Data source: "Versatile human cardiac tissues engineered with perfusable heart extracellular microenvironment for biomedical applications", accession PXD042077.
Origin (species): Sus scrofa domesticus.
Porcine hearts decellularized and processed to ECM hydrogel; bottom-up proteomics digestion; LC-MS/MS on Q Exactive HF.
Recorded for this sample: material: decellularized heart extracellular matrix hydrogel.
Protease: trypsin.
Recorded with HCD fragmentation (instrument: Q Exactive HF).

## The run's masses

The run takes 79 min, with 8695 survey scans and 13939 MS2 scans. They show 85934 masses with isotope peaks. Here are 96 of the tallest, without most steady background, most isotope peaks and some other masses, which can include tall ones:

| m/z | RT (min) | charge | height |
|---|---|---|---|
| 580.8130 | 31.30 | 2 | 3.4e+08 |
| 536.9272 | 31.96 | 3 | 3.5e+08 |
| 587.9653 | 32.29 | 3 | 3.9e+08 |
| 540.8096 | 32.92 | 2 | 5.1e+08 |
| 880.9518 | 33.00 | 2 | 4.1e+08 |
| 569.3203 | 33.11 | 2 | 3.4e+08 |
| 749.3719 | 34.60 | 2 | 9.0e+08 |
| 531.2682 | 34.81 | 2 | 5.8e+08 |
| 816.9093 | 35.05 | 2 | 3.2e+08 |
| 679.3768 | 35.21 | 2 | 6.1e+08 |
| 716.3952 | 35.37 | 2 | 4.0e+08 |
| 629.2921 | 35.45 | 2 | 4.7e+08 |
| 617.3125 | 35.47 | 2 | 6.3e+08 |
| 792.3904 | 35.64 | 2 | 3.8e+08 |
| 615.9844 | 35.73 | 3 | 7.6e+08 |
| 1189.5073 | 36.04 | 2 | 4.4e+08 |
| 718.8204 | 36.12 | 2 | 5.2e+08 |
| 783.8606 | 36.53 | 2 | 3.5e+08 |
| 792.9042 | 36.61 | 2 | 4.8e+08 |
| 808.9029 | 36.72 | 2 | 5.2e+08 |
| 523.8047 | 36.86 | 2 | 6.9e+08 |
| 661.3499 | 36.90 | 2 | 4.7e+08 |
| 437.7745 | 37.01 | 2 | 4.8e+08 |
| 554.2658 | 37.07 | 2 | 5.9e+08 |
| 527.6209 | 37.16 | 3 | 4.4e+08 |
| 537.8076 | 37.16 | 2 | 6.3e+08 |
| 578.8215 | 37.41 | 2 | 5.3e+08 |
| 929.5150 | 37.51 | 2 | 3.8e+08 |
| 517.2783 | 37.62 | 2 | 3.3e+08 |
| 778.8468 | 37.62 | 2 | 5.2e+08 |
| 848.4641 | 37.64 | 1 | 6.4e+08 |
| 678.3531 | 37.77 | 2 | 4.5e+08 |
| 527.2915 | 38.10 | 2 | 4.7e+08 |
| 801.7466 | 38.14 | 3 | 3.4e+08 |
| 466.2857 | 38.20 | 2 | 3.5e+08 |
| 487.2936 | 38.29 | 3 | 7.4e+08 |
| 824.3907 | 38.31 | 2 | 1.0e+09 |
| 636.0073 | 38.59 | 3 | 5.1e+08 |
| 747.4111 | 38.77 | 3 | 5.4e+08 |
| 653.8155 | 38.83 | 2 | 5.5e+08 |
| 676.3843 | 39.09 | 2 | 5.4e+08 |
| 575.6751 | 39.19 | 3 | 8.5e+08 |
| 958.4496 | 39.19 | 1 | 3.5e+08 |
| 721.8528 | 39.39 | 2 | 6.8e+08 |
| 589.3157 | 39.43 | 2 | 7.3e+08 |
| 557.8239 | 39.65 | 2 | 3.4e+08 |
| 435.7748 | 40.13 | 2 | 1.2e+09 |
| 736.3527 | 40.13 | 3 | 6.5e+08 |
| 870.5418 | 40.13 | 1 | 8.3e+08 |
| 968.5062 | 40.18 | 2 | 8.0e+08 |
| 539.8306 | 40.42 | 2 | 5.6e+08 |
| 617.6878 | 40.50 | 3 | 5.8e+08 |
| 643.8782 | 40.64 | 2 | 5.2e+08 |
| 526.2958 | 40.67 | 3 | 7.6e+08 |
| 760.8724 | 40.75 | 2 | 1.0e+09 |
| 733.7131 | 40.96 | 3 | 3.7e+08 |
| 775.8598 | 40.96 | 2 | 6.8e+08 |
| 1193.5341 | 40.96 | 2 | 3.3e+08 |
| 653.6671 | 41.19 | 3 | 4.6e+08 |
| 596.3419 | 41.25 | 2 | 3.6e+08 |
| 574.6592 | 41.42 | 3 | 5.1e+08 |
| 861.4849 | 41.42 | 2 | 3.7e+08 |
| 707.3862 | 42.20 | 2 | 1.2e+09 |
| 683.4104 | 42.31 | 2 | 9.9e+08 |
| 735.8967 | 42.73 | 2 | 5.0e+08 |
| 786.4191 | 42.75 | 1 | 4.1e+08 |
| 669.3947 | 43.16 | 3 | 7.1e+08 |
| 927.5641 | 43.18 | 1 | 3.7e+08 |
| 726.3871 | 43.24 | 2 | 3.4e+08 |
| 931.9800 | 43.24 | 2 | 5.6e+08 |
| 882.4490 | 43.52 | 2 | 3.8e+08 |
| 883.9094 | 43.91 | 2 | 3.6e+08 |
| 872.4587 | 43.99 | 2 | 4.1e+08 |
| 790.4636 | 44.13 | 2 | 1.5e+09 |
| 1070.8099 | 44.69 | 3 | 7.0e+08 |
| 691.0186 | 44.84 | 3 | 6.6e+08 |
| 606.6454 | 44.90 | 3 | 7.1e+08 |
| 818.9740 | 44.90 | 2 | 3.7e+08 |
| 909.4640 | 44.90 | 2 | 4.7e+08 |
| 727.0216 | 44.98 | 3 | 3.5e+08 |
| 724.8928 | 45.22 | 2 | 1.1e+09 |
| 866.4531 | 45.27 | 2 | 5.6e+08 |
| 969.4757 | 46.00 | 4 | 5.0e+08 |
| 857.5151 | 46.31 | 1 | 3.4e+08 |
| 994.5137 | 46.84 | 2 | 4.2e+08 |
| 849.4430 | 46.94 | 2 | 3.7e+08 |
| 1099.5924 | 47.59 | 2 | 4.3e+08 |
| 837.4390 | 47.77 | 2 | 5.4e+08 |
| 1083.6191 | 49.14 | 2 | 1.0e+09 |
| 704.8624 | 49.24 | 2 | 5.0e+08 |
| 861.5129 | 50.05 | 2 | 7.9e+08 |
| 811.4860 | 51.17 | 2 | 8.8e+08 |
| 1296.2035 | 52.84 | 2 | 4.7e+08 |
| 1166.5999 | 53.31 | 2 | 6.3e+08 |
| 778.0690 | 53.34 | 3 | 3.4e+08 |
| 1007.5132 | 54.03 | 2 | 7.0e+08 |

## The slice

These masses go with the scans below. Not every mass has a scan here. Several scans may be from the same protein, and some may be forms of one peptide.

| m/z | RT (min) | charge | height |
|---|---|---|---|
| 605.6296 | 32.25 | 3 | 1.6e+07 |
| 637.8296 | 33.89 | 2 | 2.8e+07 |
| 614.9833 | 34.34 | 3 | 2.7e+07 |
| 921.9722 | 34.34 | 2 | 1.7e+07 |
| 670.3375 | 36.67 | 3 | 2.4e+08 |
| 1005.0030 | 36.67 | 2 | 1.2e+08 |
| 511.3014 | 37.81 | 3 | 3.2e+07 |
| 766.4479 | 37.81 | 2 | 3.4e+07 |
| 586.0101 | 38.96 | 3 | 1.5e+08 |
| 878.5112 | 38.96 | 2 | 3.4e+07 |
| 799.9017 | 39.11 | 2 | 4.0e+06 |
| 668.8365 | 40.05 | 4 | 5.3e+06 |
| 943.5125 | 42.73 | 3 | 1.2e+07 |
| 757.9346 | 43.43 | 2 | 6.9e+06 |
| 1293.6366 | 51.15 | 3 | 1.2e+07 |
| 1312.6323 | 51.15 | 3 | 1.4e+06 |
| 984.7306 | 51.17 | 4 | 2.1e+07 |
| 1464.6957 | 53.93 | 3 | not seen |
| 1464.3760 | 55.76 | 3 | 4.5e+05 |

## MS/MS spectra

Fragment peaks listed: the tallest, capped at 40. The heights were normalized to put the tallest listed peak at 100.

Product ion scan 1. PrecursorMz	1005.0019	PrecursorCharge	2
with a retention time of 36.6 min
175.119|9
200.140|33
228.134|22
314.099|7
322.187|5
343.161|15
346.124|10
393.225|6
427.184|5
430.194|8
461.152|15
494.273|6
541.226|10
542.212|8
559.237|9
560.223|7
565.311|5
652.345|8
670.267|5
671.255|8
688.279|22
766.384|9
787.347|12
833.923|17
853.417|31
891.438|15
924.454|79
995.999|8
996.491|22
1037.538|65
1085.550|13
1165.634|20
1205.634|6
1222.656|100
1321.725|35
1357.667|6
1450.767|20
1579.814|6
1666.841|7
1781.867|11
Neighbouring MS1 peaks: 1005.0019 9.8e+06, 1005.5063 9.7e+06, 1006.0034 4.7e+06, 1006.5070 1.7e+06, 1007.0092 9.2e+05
Best match: NIDSEEVGKIASNSATAFR, probability 99%
Peak labels:
175.119: y1
322.187: y2
393.225: y3
494.273: y4
565.311: y5
652.345: y6
766.384: y7
853.417: y8
924.454: y9
1037.538: y10
1165.634: y11
1222.656: y12
1321.725: y13
1450.767: y14
1579.814: y15
1666.841: y16
833.923: y16^2+
1781.867: y17
891.438: y17^2+
228.134: b2
343.161: b3
430.194: b4
559.237: b5
688.279: b6
787.347: b7
1085.550: b10
1357.667: b13
1205.634: y12-NH3
541.226: b5-H2O
542.212: b5-NH3
670.267: b6-H2O
671.255: b6-NH3
200.140: a2
995.999: precursor-H2O^2+
996.491: precursor-NH3^2+
346.124: internal SEE
461.152: internal DSEE

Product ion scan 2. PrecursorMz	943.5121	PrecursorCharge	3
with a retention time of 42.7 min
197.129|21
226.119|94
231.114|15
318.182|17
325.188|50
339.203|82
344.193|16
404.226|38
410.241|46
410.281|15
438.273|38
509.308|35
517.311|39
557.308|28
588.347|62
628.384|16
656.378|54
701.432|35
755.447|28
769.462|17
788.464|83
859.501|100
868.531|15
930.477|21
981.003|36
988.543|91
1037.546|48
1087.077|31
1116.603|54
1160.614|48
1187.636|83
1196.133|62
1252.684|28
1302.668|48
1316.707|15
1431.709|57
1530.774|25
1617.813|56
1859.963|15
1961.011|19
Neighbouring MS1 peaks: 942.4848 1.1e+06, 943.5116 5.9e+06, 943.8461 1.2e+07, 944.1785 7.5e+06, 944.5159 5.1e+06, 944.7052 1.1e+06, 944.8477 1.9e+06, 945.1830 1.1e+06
Best match: VPQIAFVITGGKSVEDAQEASLALTQR, probability 99%
Peak labels:
404.226: y3
517.311: y4
588.347: y5
701.432: y6
788.464: y7
859.501: y8
988.543: y9
1116.603: y10
1187.636: y11
1302.668: y12
1431.709: y13
1530.774: y14
1617.813: y15
1859.963: y18
930.477: y18^2+
1961.011: y19
981.003: y19^2+
1037.546: y20^2+
1087.077: y21^2+
1160.614: y22^2+
1196.133: y23^2+
1252.684: y24^2+
1316.707: y25^2+
197.129: b2
325.188: b3
438.273: b4
509.308: b5
656.378: b6
755.447: b7
868.531: b8
628.384: a6
226.119: internal PQ
318.182: internal AFV
339.203: internal PQI
344.193: internal TGGK
410.241: internal PQIA
557.308: internal PQIAF

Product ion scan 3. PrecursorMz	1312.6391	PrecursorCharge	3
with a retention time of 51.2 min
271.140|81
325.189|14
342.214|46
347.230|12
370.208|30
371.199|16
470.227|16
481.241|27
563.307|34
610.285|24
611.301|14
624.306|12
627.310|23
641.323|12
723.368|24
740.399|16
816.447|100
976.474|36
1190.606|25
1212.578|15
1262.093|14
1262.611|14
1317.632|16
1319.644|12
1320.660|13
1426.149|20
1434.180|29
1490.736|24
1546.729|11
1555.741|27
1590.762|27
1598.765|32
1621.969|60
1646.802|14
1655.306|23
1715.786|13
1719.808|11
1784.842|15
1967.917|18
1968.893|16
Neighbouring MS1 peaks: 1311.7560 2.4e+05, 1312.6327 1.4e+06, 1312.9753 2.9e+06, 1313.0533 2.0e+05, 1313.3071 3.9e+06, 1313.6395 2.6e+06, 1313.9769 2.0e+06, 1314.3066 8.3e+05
Best match: VGNVQELSELSEQVLETLHDAMH(+57.02)ETLC(+57.02)PGVTDISK, probability 40%; else VGNVQELSELSEQVLETLH(+57.02)DAMHETLC(+57.02)PGVTDISK, probability 25%; else VGNVQELSELSEQVLETLHDAM(+57.02)HETLC(+57.02)PGVTDISK, probability 5%
Too few site-determining ions to place the modification firmly.
Peak labels (top candidate):
347.230: y3
563.307: y5
816.447: y8
976.474: y9
1190.606: y11
1319.644: y12
1715.786: y15
1967.917: y17
1212.578: y21^2+
1262.093: y22^2+
1434.180: y25^2+
1490.736: y26^2+
1598.765: y28^2+
1655.306: y29^2+
1719.808: y30^2+
271.140: b3
370.208: b4
627.310: b6
740.399: b7
1317.632: y23-NH3^2+
1546.729: y27-NH3^2+
1646.802: y29-NH3^2+
481.241: b5-NH3
610.285: b6-NH3
723.368: b7-NH3
342.214: a4
470.227: internal PGVTD

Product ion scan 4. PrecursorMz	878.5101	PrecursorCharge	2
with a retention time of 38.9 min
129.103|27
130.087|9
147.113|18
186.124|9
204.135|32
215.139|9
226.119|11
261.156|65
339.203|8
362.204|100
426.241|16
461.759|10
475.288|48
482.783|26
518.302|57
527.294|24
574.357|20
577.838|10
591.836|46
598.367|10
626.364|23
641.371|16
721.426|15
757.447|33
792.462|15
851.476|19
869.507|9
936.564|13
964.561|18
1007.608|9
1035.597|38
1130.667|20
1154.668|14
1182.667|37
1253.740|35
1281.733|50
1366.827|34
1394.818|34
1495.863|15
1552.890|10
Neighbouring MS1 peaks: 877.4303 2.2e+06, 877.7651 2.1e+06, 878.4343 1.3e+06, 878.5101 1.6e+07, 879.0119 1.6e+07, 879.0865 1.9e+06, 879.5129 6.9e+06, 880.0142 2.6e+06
Best match: LEQRVPQIAFVITGGK, probability 99%
Peak labels:
147.113: y1
204.135: y2
261.156: y3
362.204: y4
475.288: y5
574.357: y6
721.426: y7
792.462: y8
1130.667: y11
757.447: y14^2+
527.294: b4
626.364: b5
851.476: b7
964.561: b8
482.783: b8^2+
1035.597: b9
518.302: b9^2+
1182.667: b10
591.836: b10^2+
1281.733: b11
641.371: b11^2+
1394.818: b12
1495.863: b13
1552.890: b14
129.103: y1-H2O
130.087: y1-NH3
186.124: y2-H2O
215.139: a2
598.367: a5
936.564: a8
1007.608: a9
1154.668: a10
1253.740: a11
1366.827: a12
869.507: precursor-H2O^2+
226.119: internal PQ
339.203: internal PQI

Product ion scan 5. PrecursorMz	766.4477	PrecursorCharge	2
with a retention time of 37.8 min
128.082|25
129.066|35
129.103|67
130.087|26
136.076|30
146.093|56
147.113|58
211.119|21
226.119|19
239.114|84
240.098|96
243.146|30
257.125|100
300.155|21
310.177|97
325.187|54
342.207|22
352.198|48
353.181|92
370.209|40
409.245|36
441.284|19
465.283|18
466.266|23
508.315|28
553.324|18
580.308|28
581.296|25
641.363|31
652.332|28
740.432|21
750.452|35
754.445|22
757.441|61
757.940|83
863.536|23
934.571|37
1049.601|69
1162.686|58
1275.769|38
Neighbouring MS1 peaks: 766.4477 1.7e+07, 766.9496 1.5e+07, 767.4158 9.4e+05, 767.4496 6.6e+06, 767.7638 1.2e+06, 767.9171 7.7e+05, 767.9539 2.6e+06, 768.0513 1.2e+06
Best match: QQIIDAINKVVYK, probability 99%
Peak labels:
147.113: y1
310.177: y2
409.245: y3
508.315: y4
750.452: y6
863.536: y7
934.571: y8
1049.601: y9
1162.686: y10
1275.769: y11
257.125: b2
370.209: b3
129.103: y1-H2O
130.087: y1-NH3
239.114: b2-H2O
240.098: b2-NH3
352.198: b3-H2O
353.181: b3-NH3
465.283: b4-H2O
466.266: b4-NH3
580.308: b5-H2O
581.296: b5-NH3
652.332: b6-NH3
553.324: b10-H2O^2+
757.441: precursor-H2O^2+
757.940: precursor-NH3^2+
243.146: internal NK
300.155: internal IDA
441.284: internal NKVV
136.076: immonium Y

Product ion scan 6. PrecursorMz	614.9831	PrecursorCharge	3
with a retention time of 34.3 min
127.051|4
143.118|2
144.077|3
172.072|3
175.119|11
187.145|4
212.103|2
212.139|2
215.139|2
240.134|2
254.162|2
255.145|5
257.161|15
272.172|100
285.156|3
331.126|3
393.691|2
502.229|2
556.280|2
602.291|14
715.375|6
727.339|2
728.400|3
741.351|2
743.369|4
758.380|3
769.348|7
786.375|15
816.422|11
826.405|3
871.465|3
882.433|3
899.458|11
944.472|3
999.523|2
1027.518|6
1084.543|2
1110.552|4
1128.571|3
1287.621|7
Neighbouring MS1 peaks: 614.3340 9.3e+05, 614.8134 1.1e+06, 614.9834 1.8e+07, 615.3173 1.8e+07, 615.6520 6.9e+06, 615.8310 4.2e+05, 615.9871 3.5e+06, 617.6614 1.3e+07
Best match: (+57.02)-NIDRTELQTITNDPR, probability 90%
Peak labels:
175.119: y1
272.172: y2
602.291: y5
715.375: y6
816.422: y7
944.472: y8
172.072: b1
285.156: b2
556.280: b4
786.375: b6
393.691: b6^2+
899.458: b7
1027.518: b8
1128.571: b9
254.162: y2-H2O
255.145: y2-NH3
769.348: b6-NH3
882.433: b7-NH3
1110.552: b9-H2O
826.405: b14-NH3^2+
144.077: a1
257.161: a2
758.380: a6
871.465: a7
999.523: a8
187.145: internal TI-CO
215.139: internal TI
331.126: internal TND
502.229: internal DRTE

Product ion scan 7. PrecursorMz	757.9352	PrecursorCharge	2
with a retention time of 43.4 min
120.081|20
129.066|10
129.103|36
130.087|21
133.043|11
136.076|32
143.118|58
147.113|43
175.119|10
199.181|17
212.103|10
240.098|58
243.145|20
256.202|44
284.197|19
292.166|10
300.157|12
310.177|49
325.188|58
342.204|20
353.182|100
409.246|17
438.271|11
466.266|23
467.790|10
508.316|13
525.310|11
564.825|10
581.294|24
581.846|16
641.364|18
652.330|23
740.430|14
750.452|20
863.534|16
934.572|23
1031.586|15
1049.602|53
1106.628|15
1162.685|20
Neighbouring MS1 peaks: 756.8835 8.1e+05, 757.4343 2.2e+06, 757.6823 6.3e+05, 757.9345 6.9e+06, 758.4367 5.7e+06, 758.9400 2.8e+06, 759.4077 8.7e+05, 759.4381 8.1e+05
Against scan 5, this peptide measures about 17.03 Da lighter. Shared peaks include that scan's y2, y3, y4, y6, y7, y8, y9 and y10. Shifted by that mass: scan 5's b2 to 240.098, b3 to 353.182.
Best match: (-17.03)-QQIIDAINKVVYK, probability 99%
Peak labels:
147.113: y1
310.177: y2
409.246: y3
508.316: y4
750.452: y6
863.534: y7
934.572: y8
467.790: y8^2+
1049.602: y9
1162.685: y10
581.846: y10^2+
240.098: b2
353.182: b3
466.266: b4
581.294: b5
652.330: b6
1106.628: b10
129.103: y1-H2O
130.087: y1-NH3
292.166: y2-H2O
1031.586: y9-H2O
212.103: a2
325.188: a3
438.271: a4
243.145: internal NK
300.157: internal IDA
342.204: internal IID
136.076: immonium Y

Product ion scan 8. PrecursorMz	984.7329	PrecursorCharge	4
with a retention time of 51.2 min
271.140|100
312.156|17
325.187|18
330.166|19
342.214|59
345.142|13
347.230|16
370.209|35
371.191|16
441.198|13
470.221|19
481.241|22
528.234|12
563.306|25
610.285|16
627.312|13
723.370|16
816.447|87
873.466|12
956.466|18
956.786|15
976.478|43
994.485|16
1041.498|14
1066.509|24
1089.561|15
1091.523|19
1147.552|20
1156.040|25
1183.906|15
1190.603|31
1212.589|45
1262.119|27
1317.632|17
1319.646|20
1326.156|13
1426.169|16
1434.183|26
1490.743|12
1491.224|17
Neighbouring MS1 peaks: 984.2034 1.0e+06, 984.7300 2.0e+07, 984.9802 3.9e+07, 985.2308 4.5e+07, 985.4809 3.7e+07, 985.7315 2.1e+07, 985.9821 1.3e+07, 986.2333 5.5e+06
Best match: VGNVQELSELSEQVLETLHDAMH(+57.02)ETLC(+57.02)PGVTDISK, probability 30%; else VGNVQELSELSEQVLETLH(+57.02)DAMHETLC(+57.02)PGVTDISK, probability 30%; else VGNVQELSELSEQVLETLHDAM(+57.02)HETLC(+57.02)PGVTDISK, probability 5%
Too few site-determining ions to place the modification firmly.
Peak labels (top candidate):
347.230: y3
563.306: y5
816.447: y8
976.478: y9
1089.561: y10
1190.603: y11
1319.646: y12
1091.523: y19^2+
1156.040: y20^2+
1212.589: y21^2+
1262.119: y22^2+
1326.156: y23^2+
1434.183: y25^2+
1490.743: y26^2+
271.140: b3
370.209: b4
627.312: b6
956.466: b9
1317.632: y23-NH3^2+
481.241: b5-NH3
610.285: b6-NH3
723.370: b7-NH3
342.214: a4
312.156: internal ELS-H2O
330.166: internal ELS
345.142: internal SEQ
371.191: internal QEL

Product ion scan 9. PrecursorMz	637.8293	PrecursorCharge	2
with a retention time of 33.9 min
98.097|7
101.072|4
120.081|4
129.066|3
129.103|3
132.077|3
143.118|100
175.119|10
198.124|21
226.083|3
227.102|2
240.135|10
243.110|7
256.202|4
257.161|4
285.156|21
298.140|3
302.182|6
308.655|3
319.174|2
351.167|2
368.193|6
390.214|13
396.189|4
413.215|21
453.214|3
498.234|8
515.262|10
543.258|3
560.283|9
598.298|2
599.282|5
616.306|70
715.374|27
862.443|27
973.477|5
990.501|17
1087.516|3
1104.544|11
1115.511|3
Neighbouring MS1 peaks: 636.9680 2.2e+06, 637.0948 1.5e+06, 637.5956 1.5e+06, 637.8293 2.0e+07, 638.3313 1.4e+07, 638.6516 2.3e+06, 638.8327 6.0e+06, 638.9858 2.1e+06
Best match: (+57.02)-LNQFVPEAGSR, probability 80%
Peak labels:
175.119: y1
319.174: y3
390.214: y4
616.306: y6
308.655: y6^2+
715.374: y7
862.443: y8
990.501: y9
1104.544: y10
285.156: b2
413.215: b3
560.283: b4
598.298: y6-H2O
599.282: y6-NH3
973.477: y9-NH3
1087.516: y10-NH3
396.189: b3-NH3
543.258: b4-NH3
143.118: a1
257.161: a2
129.066: internal AG
227.102: internal PE
243.110: internal NQ
298.140: internal PEA
101.072: immonium Q
120.081: immonium F

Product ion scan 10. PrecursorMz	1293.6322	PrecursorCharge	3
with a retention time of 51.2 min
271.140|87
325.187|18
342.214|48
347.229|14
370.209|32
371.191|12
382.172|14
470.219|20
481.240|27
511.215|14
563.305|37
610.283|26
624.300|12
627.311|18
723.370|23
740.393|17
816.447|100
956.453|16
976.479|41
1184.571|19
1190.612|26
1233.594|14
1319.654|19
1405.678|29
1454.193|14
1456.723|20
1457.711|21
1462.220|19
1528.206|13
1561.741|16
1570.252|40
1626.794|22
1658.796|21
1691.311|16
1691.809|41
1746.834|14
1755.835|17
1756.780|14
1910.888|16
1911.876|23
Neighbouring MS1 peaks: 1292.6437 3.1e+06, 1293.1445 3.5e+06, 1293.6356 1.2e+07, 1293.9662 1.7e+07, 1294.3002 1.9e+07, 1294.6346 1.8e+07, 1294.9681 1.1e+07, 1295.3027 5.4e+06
Best match: VGNVQELSELSEQVLETLHDAMHETLC(+57.02)PGVTDISK, probability 99%
Peak labels:
347.229: y3
563.305: y5
816.447: y8
976.479: y9
1190.612: y11
1319.654: y12
1456.723: y13
1658.796: y15
1910.888: y17
1233.594: y22^2+
1405.678: y25^2+
1462.220: y26^2+
1570.252: y28^2+
1626.794: y29^2+
1691.311: y30^2+
271.140: b3
370.209: b4
627.311: b6
740.393: b7
1756.780: y16-NH3
1561.741: y28-NH3^2+
1746.834: y31-NH3^2+
481.240: b5-NH3
610.283: b6-NH3
723.370: b7-NH3
342.214: a4
371.191: internal QEL
1691.809: y30^2+ iso1
1911.876: y17 iso1

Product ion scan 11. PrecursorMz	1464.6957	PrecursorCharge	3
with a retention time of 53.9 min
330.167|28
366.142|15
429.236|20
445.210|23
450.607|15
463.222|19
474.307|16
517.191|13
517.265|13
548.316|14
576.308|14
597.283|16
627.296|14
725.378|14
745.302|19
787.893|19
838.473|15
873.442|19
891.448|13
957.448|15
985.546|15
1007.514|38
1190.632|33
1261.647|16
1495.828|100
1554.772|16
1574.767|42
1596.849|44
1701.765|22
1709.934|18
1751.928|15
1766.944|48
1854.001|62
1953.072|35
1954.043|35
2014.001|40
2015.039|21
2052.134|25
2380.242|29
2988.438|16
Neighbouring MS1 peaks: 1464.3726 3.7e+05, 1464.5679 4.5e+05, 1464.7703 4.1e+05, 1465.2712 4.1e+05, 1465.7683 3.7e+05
Best match: FVSEIVDTVYEGGDSIQVGLVQYN(+0.98)SDPTDEFFLKDFSTK selected as M+2, probability 30%; else FVSEIVDTVYEGGDSIQVGLVQYNSDPTDEFFLKDFSTK selected as M+3, probability 10%; else FVSEIVDTVYEGGDSIQ(+0.98)VGLVQYNSDPTDEFFLKDFSTK selected as M+2, probability 10%; else FVSEIVDTVYEGGDSIQVGLVQ(+0.98)YNSDPTDEFFLKDFSTK selected as M+2, probability 10%
The 1 Da shift has two readings: isotope or deamidation.
Peak labels (top candidate):
597.283: y5
725.378: y6
838.473: y7
985.546: y8
1261.647: y10
1574.767: y13
787.893: y13^2+
463.222: b4
576.308: b5
891.448: b8
445.210: b4-H2O
873.442: b8-H2O
330.167: internal SEI
429.236: internal VSEI

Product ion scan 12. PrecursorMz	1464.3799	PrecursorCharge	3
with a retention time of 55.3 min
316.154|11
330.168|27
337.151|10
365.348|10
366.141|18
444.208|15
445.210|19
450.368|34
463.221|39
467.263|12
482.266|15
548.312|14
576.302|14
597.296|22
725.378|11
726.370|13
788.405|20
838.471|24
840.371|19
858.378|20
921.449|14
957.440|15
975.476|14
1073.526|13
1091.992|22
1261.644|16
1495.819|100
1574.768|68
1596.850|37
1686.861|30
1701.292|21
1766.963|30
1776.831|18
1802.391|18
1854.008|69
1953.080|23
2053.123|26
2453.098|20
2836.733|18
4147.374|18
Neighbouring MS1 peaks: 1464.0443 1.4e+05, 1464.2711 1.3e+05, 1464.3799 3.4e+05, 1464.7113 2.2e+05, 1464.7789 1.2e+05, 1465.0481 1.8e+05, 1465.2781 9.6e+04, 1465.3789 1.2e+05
Best match: FVSEIVDTVYEGGDSIQVGLVQYNSDPTDEFFLKDFSTK selected as M+2, probability 50%; else FVSEIVDTVYEGGDSIQVGLVQYN(+0.98)SDPTDEFFLKDFSTK selected as M+1, probability 5%
The 1 Da shift has two readings: isotope or deamidation.
Peak labels (top candidate):
482.266: y4
597.296: y5
725.378: y6
838.471: y7
1261.644: y10
1574.768: y13
1776.831: y15
463.221: b4
576.302: b5
445.210: b4-H2O
330.168: internal SEI
444.208: internal DSIQ

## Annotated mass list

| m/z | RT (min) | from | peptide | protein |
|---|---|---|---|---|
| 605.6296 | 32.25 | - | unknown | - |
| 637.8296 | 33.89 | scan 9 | (+57.02)-LNQFVPEAGSR (uncertain) | COL6A3, if the peptide is right |
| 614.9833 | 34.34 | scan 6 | (+57.02)-NIDRTELQTITNDPR | COL6A3 |
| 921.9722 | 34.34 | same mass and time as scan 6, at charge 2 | (+57.02)-NIDRTELQTITNDPR | COL6A3 |
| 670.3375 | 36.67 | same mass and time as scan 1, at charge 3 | NIDSEEVGKIASNSATAFR | COL6A3 |
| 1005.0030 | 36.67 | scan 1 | NIDSEEVGKIASNSATAFR | COL6A3 |
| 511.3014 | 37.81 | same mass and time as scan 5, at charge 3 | QQIIDAINKVVYK | COL6A3 |
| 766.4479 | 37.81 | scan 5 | QQIIDAINKVVYK | COL6A3 |
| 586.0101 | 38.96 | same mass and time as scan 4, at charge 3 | LEQRVPQIAFVITGGK | COL6A3 |
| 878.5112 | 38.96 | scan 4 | LEQRVPQIAFVITGGK | COL6A3 |
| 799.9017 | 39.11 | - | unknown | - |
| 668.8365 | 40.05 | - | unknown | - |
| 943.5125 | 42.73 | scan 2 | VPQIAFVITGGKSVEDAQEASLALTQR | COL6A3 |
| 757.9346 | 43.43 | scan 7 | (-17.03)-QQIIDAINKVVYK | COL6A3 |
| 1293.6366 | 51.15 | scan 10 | VGNVQELSELSEQVLETLHDAMHETLC(+57.02)PGVTDISK | COL6A3 |
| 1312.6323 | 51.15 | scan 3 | VGNVQELSELSEQVLETLHDAMH(+57.02)ETLC(+57.02)PGVTDISK (only a guess) | COL6A3, if the peptide is right |
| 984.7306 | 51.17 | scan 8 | VGNVQELSELSEQVLETLHDAMH(+57.02)ETLC(+57.02)PGVTDISK (only a guess) | COL6A3, if the peptide is right |
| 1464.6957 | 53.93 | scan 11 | FVSEIVDTVYEGGDSIQVGLVQYN(+0.98)SDPTDEFFLKDFSTK selected as M+2 (only a guess) | COL6A3, if the peptide is right |
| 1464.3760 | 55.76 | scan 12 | FVSEIVDTVYEGGDSIQVGLVQYNSDPTDEFFLKDFSTK selected as M+2 (uncertain) | COL6A3, if the peptide is right |

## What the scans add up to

- Scans 1, 2, 4, 5, 6, 7 and 10: 6 peptides of Collagen alpha-3(VI) chain (COL6A3, A0A8D0XST9). These scans cover residues 1576-1590, 1699-1711, 1738-1768 and 1779-1832 of its 3191 residues. Scans 3, 8, 9, 11 and 12 may belong here too.